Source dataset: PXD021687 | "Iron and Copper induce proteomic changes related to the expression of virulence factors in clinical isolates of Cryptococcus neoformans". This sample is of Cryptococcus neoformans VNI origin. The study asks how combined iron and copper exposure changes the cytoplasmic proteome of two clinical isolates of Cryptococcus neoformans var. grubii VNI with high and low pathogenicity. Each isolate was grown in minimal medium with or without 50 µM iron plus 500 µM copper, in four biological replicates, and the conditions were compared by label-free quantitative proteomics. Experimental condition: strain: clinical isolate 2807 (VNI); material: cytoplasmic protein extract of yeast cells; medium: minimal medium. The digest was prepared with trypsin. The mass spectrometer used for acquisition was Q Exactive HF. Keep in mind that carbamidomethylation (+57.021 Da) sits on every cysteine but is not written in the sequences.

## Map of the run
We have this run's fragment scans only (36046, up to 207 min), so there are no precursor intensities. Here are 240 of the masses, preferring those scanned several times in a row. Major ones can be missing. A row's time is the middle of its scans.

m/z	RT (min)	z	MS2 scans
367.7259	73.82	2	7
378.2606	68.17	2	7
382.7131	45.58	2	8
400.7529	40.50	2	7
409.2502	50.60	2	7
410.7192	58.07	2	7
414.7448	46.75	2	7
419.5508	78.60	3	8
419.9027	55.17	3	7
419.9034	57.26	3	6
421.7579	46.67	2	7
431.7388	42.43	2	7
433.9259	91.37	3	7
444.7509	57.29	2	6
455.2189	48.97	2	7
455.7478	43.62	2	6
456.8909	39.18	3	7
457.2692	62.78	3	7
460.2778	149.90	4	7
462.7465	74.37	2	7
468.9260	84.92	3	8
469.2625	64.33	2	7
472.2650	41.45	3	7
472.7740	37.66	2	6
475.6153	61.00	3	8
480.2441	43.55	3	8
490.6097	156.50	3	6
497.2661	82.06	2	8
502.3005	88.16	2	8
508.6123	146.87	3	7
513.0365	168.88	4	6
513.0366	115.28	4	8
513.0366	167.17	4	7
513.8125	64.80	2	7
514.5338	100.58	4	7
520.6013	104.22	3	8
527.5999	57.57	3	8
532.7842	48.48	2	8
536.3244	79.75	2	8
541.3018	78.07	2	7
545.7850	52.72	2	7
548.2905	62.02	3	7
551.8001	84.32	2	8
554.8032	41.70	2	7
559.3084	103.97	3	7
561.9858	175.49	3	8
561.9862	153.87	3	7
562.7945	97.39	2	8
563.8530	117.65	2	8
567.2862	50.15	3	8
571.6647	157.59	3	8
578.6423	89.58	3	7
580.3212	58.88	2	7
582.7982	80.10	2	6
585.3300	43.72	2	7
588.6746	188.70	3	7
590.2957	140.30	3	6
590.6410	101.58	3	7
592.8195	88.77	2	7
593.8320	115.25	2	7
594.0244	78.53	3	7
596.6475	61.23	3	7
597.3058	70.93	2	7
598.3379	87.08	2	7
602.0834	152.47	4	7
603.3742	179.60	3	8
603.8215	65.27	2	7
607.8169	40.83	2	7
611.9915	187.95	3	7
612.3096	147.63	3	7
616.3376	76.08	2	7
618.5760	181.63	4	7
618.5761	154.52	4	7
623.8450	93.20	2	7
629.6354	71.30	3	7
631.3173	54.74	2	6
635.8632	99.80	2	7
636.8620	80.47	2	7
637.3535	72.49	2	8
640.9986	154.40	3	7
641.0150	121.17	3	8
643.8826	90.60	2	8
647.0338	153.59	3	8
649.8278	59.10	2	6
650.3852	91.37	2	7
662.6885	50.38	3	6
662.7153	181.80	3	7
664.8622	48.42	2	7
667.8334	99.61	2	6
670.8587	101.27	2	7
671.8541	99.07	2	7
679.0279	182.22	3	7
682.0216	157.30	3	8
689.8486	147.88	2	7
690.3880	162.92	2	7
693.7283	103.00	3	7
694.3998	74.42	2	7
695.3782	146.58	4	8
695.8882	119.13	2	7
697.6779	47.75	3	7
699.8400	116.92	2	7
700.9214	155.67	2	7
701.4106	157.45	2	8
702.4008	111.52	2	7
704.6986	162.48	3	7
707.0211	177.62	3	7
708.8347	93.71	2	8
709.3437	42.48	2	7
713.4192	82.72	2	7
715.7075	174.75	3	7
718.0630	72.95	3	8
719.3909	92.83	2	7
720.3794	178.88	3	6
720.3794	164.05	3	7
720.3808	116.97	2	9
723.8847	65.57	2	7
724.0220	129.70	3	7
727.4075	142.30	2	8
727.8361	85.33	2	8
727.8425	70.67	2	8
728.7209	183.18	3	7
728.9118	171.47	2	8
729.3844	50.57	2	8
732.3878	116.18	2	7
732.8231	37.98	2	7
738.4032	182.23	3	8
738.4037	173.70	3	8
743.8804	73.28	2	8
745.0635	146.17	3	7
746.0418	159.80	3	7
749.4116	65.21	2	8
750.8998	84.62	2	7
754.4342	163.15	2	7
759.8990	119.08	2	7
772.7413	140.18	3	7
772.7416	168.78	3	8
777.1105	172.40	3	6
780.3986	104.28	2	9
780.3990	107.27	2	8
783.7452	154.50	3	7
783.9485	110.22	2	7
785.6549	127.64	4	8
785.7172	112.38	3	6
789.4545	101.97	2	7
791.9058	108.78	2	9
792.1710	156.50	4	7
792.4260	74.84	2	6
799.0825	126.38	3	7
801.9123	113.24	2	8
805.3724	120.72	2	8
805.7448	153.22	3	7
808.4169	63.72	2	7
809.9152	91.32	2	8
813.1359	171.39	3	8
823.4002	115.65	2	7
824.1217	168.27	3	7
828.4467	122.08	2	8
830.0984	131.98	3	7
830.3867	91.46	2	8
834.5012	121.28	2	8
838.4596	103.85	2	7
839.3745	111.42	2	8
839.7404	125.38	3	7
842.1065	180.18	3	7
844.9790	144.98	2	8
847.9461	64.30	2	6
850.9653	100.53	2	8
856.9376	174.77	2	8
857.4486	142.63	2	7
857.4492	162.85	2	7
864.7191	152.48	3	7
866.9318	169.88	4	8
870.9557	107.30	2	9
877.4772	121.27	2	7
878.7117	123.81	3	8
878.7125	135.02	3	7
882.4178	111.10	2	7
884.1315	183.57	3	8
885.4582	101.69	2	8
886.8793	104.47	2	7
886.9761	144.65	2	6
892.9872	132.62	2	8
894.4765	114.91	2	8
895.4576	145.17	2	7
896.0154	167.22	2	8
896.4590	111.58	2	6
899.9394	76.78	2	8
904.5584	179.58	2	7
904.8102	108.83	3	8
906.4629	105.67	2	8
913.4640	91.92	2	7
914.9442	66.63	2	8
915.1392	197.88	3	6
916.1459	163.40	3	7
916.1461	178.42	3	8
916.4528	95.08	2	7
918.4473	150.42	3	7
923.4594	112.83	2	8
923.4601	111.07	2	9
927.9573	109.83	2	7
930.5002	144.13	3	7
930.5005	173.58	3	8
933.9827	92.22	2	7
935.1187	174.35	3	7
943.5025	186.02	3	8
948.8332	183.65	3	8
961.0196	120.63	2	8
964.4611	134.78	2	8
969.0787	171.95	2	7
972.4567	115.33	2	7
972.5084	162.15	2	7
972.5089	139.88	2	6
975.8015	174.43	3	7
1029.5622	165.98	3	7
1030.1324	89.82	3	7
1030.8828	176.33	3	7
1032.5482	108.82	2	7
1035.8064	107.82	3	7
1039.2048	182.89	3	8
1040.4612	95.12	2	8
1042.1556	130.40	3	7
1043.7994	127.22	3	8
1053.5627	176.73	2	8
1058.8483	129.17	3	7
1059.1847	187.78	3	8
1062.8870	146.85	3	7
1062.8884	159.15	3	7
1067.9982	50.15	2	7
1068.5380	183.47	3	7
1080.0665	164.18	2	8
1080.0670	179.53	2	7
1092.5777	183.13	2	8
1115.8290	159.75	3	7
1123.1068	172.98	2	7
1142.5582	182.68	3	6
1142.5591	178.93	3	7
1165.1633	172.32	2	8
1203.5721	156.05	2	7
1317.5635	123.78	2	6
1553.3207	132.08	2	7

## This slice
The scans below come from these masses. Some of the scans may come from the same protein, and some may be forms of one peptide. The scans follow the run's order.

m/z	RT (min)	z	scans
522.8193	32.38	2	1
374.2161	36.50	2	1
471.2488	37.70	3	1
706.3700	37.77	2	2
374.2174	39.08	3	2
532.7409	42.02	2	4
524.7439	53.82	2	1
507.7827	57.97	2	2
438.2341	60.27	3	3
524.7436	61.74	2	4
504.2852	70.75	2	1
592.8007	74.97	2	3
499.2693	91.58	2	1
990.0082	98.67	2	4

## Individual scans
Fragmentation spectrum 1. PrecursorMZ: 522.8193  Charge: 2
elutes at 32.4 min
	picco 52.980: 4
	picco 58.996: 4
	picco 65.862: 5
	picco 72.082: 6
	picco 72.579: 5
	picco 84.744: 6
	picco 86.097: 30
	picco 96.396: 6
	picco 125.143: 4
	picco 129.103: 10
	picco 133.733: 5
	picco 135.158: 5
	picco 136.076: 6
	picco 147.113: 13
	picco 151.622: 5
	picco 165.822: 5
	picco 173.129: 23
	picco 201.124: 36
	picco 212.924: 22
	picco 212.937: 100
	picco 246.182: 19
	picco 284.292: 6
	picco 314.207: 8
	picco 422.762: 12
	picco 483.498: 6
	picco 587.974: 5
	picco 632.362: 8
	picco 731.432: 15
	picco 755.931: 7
Peak labels:
m/z 72.082: immonium V
m/z 86.097: immonium L/I
m/z 129.103: y1-H2O
m/z 147.113: y1
m/z 173.129: a2
m/z 201.124: b2
m/z 246.182: y2
m/z 314.207: b3
m/z 422.762: y7(2+)
m/z 632.362: y5
m/z 731.432: y6
Top hit: SLIVKEEVK
How sure: very high
Could also be: -

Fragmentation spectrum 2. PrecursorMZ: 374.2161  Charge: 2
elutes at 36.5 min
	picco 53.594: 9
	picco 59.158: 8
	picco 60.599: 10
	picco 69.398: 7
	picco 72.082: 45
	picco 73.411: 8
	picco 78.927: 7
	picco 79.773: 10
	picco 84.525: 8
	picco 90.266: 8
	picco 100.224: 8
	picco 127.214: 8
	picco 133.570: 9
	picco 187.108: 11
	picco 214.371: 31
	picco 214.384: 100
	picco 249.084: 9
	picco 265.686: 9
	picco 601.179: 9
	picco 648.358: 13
Peak labels:
m/z 72.082: immonium V
m/z 187.108: b2
m/z 648.358: y6
Top hit: VSLSDVK
How sure: high
Could also be: -

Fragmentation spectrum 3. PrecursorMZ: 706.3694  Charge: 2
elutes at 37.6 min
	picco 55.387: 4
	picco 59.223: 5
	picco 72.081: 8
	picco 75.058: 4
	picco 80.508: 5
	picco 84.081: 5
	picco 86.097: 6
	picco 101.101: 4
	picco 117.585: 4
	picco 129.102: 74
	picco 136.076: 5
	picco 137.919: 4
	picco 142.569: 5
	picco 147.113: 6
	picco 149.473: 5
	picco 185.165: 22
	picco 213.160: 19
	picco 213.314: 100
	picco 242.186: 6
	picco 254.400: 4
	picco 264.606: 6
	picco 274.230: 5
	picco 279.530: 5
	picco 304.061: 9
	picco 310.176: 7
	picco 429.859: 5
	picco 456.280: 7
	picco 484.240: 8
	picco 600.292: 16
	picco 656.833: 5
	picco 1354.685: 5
Peak labels:
m/z 72.081: immonium V
m/z 84.081: immonium K-NH3
m/z 86.097: immonium L/I
m/z 129.102: y1-H2O
m/z 136.076: immonium Y
m/z 147.113: y1
m/z 185.165: a2
m/z 213.160: b2
m/z 310.176: y2
m/z 456.280: b4
m/z 484.240: y4
m/z 600.292: y10(2+)
m/z 656.833: y11(2+)
Top hit: VLKDEETISSYK
How sure: very high
Could also be: -

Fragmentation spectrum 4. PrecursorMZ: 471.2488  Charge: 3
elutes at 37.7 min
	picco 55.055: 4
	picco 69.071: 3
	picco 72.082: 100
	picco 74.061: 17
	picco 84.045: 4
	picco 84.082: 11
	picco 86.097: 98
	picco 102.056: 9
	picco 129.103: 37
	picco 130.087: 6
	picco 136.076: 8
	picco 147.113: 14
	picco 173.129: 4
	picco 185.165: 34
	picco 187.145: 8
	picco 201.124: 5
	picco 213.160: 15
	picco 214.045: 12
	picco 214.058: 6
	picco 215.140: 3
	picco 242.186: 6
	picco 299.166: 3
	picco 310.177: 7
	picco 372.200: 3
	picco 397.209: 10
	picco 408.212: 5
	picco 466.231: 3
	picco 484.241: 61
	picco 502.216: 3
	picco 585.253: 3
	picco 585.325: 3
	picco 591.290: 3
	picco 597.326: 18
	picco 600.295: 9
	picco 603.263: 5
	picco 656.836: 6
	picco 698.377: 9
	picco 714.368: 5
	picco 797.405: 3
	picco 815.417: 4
Same neutral mass as scan 3, in a different charge state and at about the same time. Shared peaks include scan 3's b2, y1, y2, y4, y10(2+) and y11(2+).
Peak labels:
m/z 72.082: immonium V
m/z 74.061: y1(2+)
m/z 84.045: immonium E-H2O
m/z 84.082: immonium K-NH3
m/z 86.097: immonium L/I
m/z 102.056: immonium E
m/z 129.103: y1-H2O
m/z 130.087: y1-NH3
m/z 136.076: immonium Y
m/z 147.113: y1
m/z 173.129: int IS-CO
m/z 185.165: a2
m/z 187.145: int TI-CO
m/z 201.124: int IS
m/z 213.160: b2
m/z 215.140: int TI
m/z 242.186: int LK
m/z 299.166: y5(2+)
m/z 310.177: y2
m/z 397.209: y3
m/z 408.212: b7(2+)
m/z 466.231: y4-H2O
m/z 484.241: y4
m/z 502.216: int KDEE
m/z 585.325: b5
m/z 591.290: y10-H2O(2+)
m/z 597.326: y5
m/z 600.295: y10(2+)
m/z 656.836: y11(2+)
m/z 698.377: y6
m/z 714.368: b6
m/z 797.405: b7-H2O
m/z 815.417: b7
Top hit: VLKDEETISSYK
How sure: very high
Could also be: -

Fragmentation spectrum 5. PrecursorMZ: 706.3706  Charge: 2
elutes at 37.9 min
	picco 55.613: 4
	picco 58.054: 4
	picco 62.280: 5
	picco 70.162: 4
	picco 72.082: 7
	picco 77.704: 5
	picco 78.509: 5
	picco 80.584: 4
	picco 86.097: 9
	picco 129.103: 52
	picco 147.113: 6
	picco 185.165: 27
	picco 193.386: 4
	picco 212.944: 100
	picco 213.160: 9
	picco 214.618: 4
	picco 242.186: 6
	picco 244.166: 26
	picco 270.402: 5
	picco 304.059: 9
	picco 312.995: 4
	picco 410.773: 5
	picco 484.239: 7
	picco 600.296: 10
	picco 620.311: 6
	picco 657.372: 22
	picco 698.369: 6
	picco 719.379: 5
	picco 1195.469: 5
The same neutral mass as scan 4, in a different charge state and at about the same time. The peaks in common include scan 4's b2, y1, y4, y6 and y10(2+).
Peak labels:
m/z 72.082: immonium V
m/z 86.097: immonium L/I
m/z 129.103: y1-H2O
m/z 147.113: y1
m/z 185.165: a2
m/z 213.160: b2
m/z 484.239: y4
m/z 600.296: y10(2+)
m/z 698.369: y6
Top hit: VLKDEETISSYK
How sure: high
Could also be: -

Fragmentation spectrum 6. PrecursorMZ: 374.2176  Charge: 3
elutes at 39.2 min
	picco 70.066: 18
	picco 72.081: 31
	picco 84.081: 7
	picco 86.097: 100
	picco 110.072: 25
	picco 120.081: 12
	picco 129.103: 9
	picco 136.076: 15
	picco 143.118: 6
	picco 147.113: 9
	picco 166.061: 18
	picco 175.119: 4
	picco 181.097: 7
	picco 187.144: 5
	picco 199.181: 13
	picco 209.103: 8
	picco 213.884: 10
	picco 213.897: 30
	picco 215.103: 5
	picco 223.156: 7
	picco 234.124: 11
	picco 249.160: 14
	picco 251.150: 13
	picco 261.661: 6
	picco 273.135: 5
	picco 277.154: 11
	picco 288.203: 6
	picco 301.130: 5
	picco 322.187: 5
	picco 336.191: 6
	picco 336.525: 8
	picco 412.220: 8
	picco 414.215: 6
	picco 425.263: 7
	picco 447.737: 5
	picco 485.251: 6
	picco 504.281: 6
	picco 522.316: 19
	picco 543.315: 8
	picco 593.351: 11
Peak labels:
m/z 70.066: immonium P
m/z 86.097: immonium L/I
m/z 110.072: immonium H
m/z 136.076: immonium Y
m/z 175.119: y1
m/z 223.156: a2
m/z 249.160: int YL-CO
m/z 251.150: b2
m/z 261.661: y4(2+)
m/z 273.135: int HY-CO
m/z 277.154: int YL
m/z 288.203: y2
m/z 301.130: int HY
m/z 336.191: y8(3+)
m/z 336.525: y8(3+) isotope
m/z 414.215: b3
m/z 425.263: y3
m/z 485.251: int HYLA
m/z 522.316: y4
m/z 593.351: y5
Top hit: IHYLAPHIR isolated at M+1
How sure: high
Could also be: -

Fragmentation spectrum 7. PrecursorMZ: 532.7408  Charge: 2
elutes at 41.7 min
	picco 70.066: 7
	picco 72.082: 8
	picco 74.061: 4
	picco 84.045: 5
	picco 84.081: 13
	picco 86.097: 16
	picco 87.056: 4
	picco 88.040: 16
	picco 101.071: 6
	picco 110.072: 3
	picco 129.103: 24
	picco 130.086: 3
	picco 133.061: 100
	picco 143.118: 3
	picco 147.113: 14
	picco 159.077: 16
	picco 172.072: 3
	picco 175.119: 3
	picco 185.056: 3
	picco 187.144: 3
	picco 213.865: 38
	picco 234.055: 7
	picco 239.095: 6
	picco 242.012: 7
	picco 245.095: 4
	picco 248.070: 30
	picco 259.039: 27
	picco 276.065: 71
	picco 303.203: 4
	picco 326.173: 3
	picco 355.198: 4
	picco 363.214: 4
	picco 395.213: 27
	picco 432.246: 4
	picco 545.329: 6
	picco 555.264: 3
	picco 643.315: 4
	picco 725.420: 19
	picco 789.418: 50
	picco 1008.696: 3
Peak labels:
m/z 70.066: immonium P
m/z 72.082: immonium V
m/z 84.045: immonium E-H2O
m/z 84.081: immonium K-NH3
m/z 86.097: immonium L/I
m/z 88.040: a1
m/z 129.103: y1-H2O
m/z 130.086: y1-NH3
m/z 147.113: y1
m/z 245.095: int PM[Oxidation]
m/z 248.070: a2
m/z 276.065: b2
m/z 303.203: y3
m/z 363.214: y7-CH4SO(2+)
m/z 395.213: y7(2+)
m/z 432.246: y4
m/z 545.329: y5
m/z 643.315: int PM[Oxidation]LEGV
m/z 725.420: y7-CH4SO
m/z 789.418: y7
Top hit: DCPM[Oxidation]LEGVK
How sure: very high
Could also be: -

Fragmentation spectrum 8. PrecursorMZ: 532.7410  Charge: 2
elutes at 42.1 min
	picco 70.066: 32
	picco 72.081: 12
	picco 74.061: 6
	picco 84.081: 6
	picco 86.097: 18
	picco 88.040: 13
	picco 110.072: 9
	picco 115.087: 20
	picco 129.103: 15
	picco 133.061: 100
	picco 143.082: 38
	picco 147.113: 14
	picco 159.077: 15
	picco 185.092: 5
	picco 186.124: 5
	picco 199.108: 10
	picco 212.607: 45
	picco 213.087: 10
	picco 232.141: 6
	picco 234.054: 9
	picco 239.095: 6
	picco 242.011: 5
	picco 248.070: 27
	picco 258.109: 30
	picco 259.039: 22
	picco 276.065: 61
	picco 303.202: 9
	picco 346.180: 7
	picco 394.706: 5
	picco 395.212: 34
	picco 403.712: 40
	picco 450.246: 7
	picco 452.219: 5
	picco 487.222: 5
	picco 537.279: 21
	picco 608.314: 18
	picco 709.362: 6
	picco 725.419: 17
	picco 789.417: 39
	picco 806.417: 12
The same precursor as scan 7 and at about the same time. Shared peaks include scan 7's b2, y1, y3, y7 and y7(2+).
Peak labels:
m/z 70.066: immonium P
m/z 72.081: immonium V
m/z 84.081: immonium K-NH3
m/z 86.097: immonium L/I
m/z 88.040: a1
m/z 129.103: y1-H2O
m/z 147.113: y1
m/z 248.070: a2
m/z 276.065: b2
m/z 303.202: y3
m/z 395.212: y7(2+)
m/z 487.222: int PM[Oxidation]LE
m/z 725.419: y7-CH4SO
m/z 789.417: y7
Top hit: DCPM[Oxidation]LEGVK
How sure: high
Could also be: -

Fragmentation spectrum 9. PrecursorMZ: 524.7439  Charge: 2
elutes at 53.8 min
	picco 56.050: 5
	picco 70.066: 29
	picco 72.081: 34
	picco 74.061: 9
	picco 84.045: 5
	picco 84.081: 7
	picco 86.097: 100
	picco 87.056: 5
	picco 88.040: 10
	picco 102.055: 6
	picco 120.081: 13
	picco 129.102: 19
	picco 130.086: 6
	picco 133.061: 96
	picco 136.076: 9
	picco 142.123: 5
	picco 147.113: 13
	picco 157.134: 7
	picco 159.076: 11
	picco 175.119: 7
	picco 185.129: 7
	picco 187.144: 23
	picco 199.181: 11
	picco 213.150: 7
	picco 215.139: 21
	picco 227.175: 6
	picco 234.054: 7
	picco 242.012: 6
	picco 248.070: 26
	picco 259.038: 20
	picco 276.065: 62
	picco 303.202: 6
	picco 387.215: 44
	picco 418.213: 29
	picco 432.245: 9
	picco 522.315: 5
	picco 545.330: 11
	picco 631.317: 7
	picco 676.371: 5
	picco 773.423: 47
Relative to scan 7, this peptide measures about 15.99 Da lighter. The peaks in common include that scan's b2, y1, y3, y4 and y5. Moved by the same mass, divided by the ion's charge: that scan's y7 to 773.423, y7(2+) to 387.215.
Peak labels:
m/z 70.066: immonium P
m/z 72.081: immonium V
m/z 84.045: immonium E-H2O
m/z 84.081: immonium K-NH3
m/z 86.097: immonium L/I
m/z 88.040: a1
m/z 102.055: immonium E
m/z 129.102: y1-H2O
m/z 130.086: y1-NH3
m/z 147.113: y1
m/z 248.070: a2
m/z 276.065: b2
m/z 303.202: y3
m/z 387.215: y7(2+)
m/z 432.245: y4
m/z 545.330: y5
m/z 676.371: y6
m/z 773.423: y7
Top hit: DCPMLEGVK
How sure: very high
Could also be: -

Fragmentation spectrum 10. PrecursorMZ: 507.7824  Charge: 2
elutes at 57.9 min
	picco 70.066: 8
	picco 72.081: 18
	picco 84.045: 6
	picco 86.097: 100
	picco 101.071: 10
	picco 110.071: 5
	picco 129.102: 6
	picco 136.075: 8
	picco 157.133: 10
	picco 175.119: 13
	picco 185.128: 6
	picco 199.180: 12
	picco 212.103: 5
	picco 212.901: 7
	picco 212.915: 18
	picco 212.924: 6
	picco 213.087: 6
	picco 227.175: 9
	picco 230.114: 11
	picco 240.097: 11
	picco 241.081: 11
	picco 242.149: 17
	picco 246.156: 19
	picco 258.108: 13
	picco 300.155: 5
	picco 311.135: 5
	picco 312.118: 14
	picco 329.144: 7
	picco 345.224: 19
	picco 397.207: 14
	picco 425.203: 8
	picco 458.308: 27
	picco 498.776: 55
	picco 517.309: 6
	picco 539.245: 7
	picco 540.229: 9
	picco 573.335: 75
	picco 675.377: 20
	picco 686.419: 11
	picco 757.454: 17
Peak labels:
m/z 72.081: immonium V
m/z 84.045: immonium E-H2O
m/z 86.097: immonium L/I
m/z 101.071: a1
m/z 157.133: int AI-CO
m/z 175.119: y1
m/z 185.128: int AI
m/z 230.114: a2
m/z 240.097: b2-H2O
m/z 241.081: b2-NH3
m/z 246.156: y2
m/z 258.108: b2
m/z 300.155: int AID
m/z 311.135: b3-H2O
m/z 312.118: b3-NH3
m/z 329.144: b3
m/z 345.224: y3
m/z 425.203: b4-NH3
m/z 458.308: y4
m/z 498.776: precursor-H2O(2+)
m/z 539.245: b5-H2O
m/z 540.229: b5-NH3
m/z 573.335: y5
m/z 686.419: y6
m/z 757.454: y7
Top hit: QEAIDLVAR
How sure: very high
Could also be: -

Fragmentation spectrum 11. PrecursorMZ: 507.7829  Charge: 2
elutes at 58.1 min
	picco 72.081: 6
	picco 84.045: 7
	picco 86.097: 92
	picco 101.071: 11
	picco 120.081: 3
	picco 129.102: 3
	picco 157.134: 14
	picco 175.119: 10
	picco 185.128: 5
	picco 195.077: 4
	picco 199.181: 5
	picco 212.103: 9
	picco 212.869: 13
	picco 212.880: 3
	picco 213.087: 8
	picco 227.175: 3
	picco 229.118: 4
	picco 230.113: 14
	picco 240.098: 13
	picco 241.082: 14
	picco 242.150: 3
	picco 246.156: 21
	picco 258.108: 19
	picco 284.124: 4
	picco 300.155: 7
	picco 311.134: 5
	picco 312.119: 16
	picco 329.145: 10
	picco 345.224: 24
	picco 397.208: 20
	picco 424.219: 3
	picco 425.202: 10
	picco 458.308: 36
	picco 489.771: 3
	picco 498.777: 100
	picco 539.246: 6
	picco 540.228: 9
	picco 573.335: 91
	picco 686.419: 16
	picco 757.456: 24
The same precursor as scan 10 and at about the same time. The peaks in common include scan 10's b3, y1, y2, y3, y4, y5, y6 and y7.
Peak labels:
m/z 72.081: immonium V
m/z 84.045: immonium E-H2O
m/z 86.097: immonium L/I
m/z 101.071: a1
m/z 157.134: int AI-CO
m/z 175.119: y1
m/z 185.128: int AI
m/z 229.118: int ID
m/z 230.113: a2
m/z 240.098: b2-H2O
m/z 241.082: b2-NH3
m/z 246.156: y2
m/z 258.108: b2
m/z 300.155: int AID
m/z 311.134: b3-H2O
m/z 312.119: b3-NH3
m/z 329.145: b3
m/z 345.224: y3
m/z 424.219: b4-H2O
m/z 425.202: b4-NH3
m/z 458.308: y4
m/z 498.777: precursor-H2O(2+)
m/z 539.246: b5-H2O
m/z 540.228: b5-NH3
m/z 573.335: y5
m/z 686.419: y6
m/z 757.456: y7
Top hit: QEAIDLVAR
How sure: very high
Could also be: -

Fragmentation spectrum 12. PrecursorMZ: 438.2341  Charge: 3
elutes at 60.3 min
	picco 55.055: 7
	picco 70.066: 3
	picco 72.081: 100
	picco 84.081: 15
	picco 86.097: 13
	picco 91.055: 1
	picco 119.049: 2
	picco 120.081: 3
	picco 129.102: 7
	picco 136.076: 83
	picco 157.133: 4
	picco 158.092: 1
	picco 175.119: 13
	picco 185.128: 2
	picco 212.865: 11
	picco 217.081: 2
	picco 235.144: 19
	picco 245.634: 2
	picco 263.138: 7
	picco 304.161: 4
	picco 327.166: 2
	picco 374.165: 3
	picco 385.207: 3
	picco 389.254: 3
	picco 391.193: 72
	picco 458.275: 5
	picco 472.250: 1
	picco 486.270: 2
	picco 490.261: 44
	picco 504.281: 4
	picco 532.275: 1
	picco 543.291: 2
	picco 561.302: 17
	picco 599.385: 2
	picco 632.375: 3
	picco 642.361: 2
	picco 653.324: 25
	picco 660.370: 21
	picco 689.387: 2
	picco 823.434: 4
Peak labels:
m/z 72.081: immonium V
m/z 84.081: immonium K-NH3
m/z 86.097: immonium L/I
m/z 120.081: immonium F
m/z 136.076: immonium Y
m/z 158.092: y1-NH3
m/z 175.119: y1
m/z 217.081: int SE
m/z 235.144: int VY-CO
m/z 245.634: y4(2+)
m/z 263.138: int VY
m/z 304.161: y2
m/z 327.166: y5(2+)
m/z 374.165: y3-NH3
m/z 385.207: int LDGV
m/z 389.254: b3
m/z 391.193: y3
m/z 472.250: y4-H2O
m/z 486.270: b4-H2O
m/z 490.261: y4
m/z 504.281: b4
m/z 543.291: b5-H2O
m/z 561.302: b5
m/z 632.375: a6
m/z 642.361: b6-H2O
m/z 653.324: y5
m/z 660.370: b6
m/z 823.434: b7
Top hit: KFLDGVYVSER
How sure: very high
Could also be: -

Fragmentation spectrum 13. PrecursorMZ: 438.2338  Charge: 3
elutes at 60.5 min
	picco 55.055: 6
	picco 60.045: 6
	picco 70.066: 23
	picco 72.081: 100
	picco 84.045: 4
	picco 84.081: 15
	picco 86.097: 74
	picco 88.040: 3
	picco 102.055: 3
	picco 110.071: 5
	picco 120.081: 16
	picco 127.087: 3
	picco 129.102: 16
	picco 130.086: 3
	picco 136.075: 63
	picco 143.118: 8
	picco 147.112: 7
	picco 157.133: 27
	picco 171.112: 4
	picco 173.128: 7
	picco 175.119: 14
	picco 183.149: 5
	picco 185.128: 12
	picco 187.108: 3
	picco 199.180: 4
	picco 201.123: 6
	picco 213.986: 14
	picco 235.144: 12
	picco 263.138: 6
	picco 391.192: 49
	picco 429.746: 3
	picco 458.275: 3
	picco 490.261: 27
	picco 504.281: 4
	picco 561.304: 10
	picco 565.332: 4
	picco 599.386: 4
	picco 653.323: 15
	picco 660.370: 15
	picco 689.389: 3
Same precursor as scan 12 and at about the same time. Recurring here: that scan's b4, b5, b6, y1, y3, y4 and y5.
Peak labels:
m/z 60.045: immonium S
m/z 72.081: immonium V
m/z 84.045: immonium E-H2O
m/z 84.081: immonium K-NH3
m/z 86.097: immonium L/I
m/z 88.040: immonium D
m/z 102.055: immonium E
m/z 120.081: immonium F
m/z 136.075: immonium Y
m/z 175.119: y1
m/z 187.108: int VS
m/z 235.144: int VY-CO
m/z 263.138: int VY
m/z 391.192: y3
m/z 490.261: y4
m/z 504.281: b4
m/z 561.304: b5
m/z 653.323: y5
m/z 660.370: b6
Top hit: KFLDGVYVSER
How sure: very high
Could also be: -

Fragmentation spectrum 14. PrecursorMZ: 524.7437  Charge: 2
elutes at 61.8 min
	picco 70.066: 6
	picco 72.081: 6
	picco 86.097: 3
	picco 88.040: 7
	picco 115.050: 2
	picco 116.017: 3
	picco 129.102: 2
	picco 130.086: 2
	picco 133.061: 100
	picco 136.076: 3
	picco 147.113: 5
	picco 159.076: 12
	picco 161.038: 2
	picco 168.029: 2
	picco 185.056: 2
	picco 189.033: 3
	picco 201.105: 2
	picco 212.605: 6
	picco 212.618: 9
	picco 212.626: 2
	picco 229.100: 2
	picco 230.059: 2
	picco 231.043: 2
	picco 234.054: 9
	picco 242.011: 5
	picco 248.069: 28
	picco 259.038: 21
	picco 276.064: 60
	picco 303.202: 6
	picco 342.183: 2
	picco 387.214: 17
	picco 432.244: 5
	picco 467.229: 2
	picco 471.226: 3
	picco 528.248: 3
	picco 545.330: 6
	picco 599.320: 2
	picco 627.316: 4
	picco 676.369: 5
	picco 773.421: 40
The same precursor as scan 9, but 8 min later. Recurring here: that scan's b2, y1, y3, y4, y5, y6, y7 and y7(2+).
Peak labels:
m/z 70.066: immonium P
m/z 72.081: immonium V
m/z 86.097: immonium L/I
m/z 88.040: a1
m/z 129.102: y1-H2O
m/z 130.086: y1-NH3
m/z 147.113: y1
m/z 201.105: int PM-CO
m/z 229.100: int PM
m/z 248.069: a2
m/z 276.064: b2
m/z 303.202: y3
m/z 342.183: int PML
m/z 387.214: y7(2+)
m/z 432.244: y4
m/z 467.229: y8(2+)
m/z 471.226: int PMLE
m/z 528.248: int PMLEG
m/z 545.330: y5
m/z 627.316: int PMLEGV
m/z 676.369: y6
m/z 773.421: y7
Top hit: DCPMLEGVK
How sure: very high
Could also be: -

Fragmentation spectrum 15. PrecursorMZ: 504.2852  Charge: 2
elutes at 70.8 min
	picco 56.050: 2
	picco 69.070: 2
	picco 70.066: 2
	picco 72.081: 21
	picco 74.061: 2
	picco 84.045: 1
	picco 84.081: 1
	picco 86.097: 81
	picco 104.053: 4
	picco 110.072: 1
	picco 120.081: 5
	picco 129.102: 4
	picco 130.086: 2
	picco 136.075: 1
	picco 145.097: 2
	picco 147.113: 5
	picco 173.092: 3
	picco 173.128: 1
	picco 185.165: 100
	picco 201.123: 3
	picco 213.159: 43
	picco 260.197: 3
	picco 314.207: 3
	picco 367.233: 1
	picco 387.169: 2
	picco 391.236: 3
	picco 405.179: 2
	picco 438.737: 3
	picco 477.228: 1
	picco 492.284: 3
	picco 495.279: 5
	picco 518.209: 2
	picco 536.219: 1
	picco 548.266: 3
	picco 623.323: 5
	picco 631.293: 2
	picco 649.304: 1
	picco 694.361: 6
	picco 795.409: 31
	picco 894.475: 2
Peak labels:
m/z 72.081: immonium V
m/z 74.061: immonium T
m/z 84.081: immonium K-NH3
m/z 86.097: immonium L/I
m/z 104.053: immonium M
m/z 129.102: y1-H2O
m/z 130.086: y1-NH3
m/z 145.097: int TA-CO
m/z 147.113: y1
m/z 173.092: int TA
m/z 173.128: int VT-CO
m/z 185.165: a2
m/z 201.123: int VT
m/z 213.159: b2
m/z 260.197: y2
m/z 314.207: b3
m/z 367.233: b4-H2O
m/z 391.236: y3
m/z 405.179: int TAMT
m/z 438.737: y8-H2O(2+)
m/z 492.284: y4
m/z 495.279: precursor-H2O(2+)
m/z 623.323: y5
m/z 694.361: y6
m/z 795.409: y7
m/z 894.475: y8
Top hit: IVTAMTMLK
How sure: very high
Could also be: -

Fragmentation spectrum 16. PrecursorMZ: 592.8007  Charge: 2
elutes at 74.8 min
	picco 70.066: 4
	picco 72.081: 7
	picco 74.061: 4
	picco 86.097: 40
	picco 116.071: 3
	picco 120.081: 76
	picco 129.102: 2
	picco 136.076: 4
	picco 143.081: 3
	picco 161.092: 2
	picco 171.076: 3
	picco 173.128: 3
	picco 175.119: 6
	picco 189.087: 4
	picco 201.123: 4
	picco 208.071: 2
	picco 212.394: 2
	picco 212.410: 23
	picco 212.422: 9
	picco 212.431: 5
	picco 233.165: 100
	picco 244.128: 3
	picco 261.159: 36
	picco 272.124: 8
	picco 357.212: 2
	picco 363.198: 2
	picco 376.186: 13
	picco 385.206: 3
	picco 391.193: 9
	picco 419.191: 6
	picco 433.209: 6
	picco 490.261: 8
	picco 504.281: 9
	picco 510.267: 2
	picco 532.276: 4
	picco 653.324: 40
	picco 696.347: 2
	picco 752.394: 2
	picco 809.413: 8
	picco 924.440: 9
Compared with scan 13, this peptide measures about 128.09 Da lighter. Shared peaks include scan 13's y1, y3, y4 and y5. Moved by the same mass: scan 13's b4 to 376.186 (b3 here), b5 to 433.209 (b4 here), b6 to 532.276 (b5 here).
Peak labels:
m/z 72.081: immonium V
m/z 86.097: immonium L/I
m/z 120.081: immonium F
m/z 136.076: immonium Y
m/z 175.119: y1
m/z 233.165: a2
m/z 261.159: b2
m/z 272.124: int DGV
m/z 376.186: b3
m/z 385.206: int LDGV
m/z 391.193: y3
m/z 433.209: b4
m/z 490.261: y4
m/z 504.281: a5
m/z 532.276: b5
m/z 653.324: y5
m/z 752.394: y6
m/z 809.413: y7
m/z 924.440: y8
Top hit: FLDGVYVSER
How sure: very high
Could also be: -

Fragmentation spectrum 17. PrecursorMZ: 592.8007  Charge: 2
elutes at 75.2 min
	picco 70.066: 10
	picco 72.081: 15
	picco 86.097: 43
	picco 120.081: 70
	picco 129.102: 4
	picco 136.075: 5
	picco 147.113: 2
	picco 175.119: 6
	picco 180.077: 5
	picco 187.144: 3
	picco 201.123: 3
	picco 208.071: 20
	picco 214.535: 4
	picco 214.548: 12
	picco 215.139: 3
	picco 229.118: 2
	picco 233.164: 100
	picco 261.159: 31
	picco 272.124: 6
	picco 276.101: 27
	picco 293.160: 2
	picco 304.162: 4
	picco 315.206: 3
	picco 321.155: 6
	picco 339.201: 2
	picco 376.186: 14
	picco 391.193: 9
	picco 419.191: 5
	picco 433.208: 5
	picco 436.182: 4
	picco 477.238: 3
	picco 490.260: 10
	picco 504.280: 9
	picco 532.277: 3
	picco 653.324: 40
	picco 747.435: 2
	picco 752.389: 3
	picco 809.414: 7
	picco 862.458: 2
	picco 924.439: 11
Same precursor as scan 16 and at about the same time. Shared peaks include that scan's b5, y1, y3, y4, y5, y6, y7 and y8.
Peak labels:
m/z 72.081: immonium V
m/z 86.097: immonium L/I
m/z 120.081: immonium F
m/z 136.075: immonium Y
m/z 175.119: y1
m/z 201.123: int LD-CO
m/z 229.118: int LD
m/z 233.164: a2
m/z 261.159: b2
m/z 272.124: int DGV
m/z 304.162: y2
m/z 376.186: b3
m/z 391.193: y3
m/z 433.208: b4
m/z 490.260: y4
m/z 504.280: a5
m/z 532.277: b5
m/z 653.324: y5
m/z 752.389: y6
m/z 809.414: y7
m/z 924.439: y8
Top hit: FLDGVYVSER
How sure: very high
Could also be: -

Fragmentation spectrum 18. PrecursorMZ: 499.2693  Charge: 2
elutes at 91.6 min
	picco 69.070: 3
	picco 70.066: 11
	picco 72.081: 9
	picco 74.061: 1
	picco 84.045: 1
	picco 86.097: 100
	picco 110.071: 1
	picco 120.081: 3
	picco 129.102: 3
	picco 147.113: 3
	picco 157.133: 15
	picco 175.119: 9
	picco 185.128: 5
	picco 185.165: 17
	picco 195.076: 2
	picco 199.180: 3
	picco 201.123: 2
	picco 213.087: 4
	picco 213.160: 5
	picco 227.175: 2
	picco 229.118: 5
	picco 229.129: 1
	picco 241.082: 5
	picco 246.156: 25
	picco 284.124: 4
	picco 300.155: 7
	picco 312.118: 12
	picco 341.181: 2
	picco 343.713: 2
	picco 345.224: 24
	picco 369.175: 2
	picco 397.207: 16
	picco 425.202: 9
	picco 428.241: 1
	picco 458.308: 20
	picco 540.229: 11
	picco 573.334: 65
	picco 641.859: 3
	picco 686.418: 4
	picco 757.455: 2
Against scan 10, this peptide measures about 17.03 Da lighter. Recurring here: that scan's y1, y2, y3, y4, y5, y6 and y7. Shifted by that mass: scan 10's b2 to 241.082, b3 to 312.118.
Peak labels:
m/z 72.081: immonium V
m/z 84.045: a1
m/z 86.097: immonium L/I
m/z 157.133: int AI-CO
m/z 175.119: y1
m/z 185.128: int AI
m/z 185.165: int LV-CO
m/z 201.123: int ID-CO
m/z 213.087: a2
m/z 213.160: int LV
m/z 229.118: int ID
m/z 229.129: y2-NH3
m/z 241.082: b2
m/z 246.156: y2
m/z 284.124: a3
m/z 300.155: int AID
m/z 312.118: b3
m/z 343.713: y6(2+)
m/z 345.224: y3
m/z 397.207: a4
m/z 425.202: b4
m/z 458.308: y4
m/z 540.229: b5
m/z 573.334: y5
m/z 686.418: y6
m/z 757.455: y7
Top hit: [Gln->pyro-Glu]-QEAIDLVAR
How sure: very high
Could also be: -

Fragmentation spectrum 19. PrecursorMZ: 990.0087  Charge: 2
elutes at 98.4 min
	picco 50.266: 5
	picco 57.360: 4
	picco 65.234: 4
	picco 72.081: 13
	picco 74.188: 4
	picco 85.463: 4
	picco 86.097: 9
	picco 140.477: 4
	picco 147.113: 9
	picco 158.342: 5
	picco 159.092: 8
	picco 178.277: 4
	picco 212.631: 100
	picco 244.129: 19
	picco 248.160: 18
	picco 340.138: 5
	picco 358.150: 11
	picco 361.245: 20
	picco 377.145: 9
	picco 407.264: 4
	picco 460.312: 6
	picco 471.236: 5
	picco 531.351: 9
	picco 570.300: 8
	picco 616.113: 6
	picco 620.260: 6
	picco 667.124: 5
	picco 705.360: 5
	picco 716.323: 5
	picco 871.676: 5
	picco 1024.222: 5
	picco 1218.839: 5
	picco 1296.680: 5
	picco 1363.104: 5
Peak labels:
m/z 72.081: immonium V
m/z 86.097: immonium L/I
m/z 147.113: y1
m/z 244.129: b3
m/z 248.160: y2
m/z 361.245: y3
m/z 377.145: int FND
m/z 460.312: y4
m/z 531.351: y5
m/z 620.260: b6
m/z 716.323: b7-NH3
Top hit: SGVFNDLGSGSNVDVAVITK
How sure: high
Could also be: -

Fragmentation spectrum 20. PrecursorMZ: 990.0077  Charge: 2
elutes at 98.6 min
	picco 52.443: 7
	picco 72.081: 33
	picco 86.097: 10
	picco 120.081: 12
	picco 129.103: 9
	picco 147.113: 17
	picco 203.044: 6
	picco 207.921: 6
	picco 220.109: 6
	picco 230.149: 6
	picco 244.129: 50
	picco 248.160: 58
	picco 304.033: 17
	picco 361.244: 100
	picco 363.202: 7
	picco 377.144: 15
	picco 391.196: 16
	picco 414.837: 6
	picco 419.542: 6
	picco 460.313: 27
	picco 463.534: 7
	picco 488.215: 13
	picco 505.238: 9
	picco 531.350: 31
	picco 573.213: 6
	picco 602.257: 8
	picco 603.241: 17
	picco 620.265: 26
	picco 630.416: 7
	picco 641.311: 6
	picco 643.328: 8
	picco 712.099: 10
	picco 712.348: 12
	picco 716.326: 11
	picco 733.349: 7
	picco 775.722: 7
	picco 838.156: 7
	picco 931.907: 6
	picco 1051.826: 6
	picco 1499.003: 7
Same precursor as scan 19 and at about the same time. Shared peaks include scan 19's b3, b6, y1, y2, y3, y4 and y5.
Peak labels:
m/z 72.081: immonium V
m/z 86.097: immonium L/I
m/z 120.081: immonium F
m/z 129.103: y1-H2O
m/z 147.113: y1
m/z 230.149: y2-H2O
m/z 244.129: b3
m/z 248.160: y2
m/z 361.244: y3
m/z 363.202: a4
m/z 377.144: int FND
m/z 391.196: b4
m/z 460.313: y4
m/z 488.215: b5-NH3
m/z 505.238: b5
m/z 531.350: y5
m/z 602.257: b6-H2O
m/z 603.241: b6-NH3
m/z 620.265: b6
m/z 630.416: y6
m/z 716.326: b7-NH3
m/z 733.349: b7
Top hit: SGVFNDLGSGSNVDVAVITK
How sure: very high
Could also be: -

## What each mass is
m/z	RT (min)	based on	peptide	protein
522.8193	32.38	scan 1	SLIVKEEVK	proteasome endopeptidase complex (J9VN10)
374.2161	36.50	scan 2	VSLSDVK	Large subunit ribosomal protein L9e (J9VDR3)
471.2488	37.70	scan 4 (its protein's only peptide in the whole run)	VLKDEETISSYK	Ubiquilin (J9VI75) (rests on one peptide)
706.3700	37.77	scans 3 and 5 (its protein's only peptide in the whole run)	VLKDEETISSYK	Ubiquilin (J9VI75) (rests on one peptide)
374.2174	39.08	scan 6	IHYLAPHIR isolated at M+1	proteasome endopeptidase complex (J9VN10)
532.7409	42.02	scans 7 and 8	DCPM[Oxidation]LEGVK	Large subunit ribosomal protein L9e (J9VDR3)
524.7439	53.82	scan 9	DCPMLEGVK	Large subunit ribosomal protein L9e (J9VDR3)
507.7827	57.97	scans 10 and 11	QEAIDLVAR	proteasome endopeptidase complex (J9VN10)
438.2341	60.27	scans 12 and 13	KFLDGVYVSER	Large subunit ribosomal protein L9e (J9VDR3)
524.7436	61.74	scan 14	DCPMLEGVK	Large subunit ribosomal protein L9e (J9VDR3)
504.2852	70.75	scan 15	IVTAMTMLK	proteasome endopeptidase complex (J9VN10)
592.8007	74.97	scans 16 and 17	FLDGVYVSER	Large subunit ribosomal protein L9e (J9VDR3)
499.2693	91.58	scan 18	[Gln->pyro-Glu]-QEAIDLVAR	proteasome endopeptidase complex (J9VN10)
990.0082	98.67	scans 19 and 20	SGVFNDLGSGSNVDVAVITK	proteasome endopeptidase complex (J9VN10)

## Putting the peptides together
- Scans 1, 6, 10, 11, 15, 18, 19 and 20: 5 peptides of proteasome endopeptidase complex (CNAG_02725, J9VN10). These scans cover residues 78-86, 120-128, 193-201, 205-224 and 262-270 of its 303 residues.
- Scans 2, 7, 8, 9, 12, 13, 14, 16 and 17: 4 peptides of Large subunit ribosomal protein L9e (CNAG_00034, J9VDR3). These scans cover residues 126-141 and 174-184 of its 191 residues.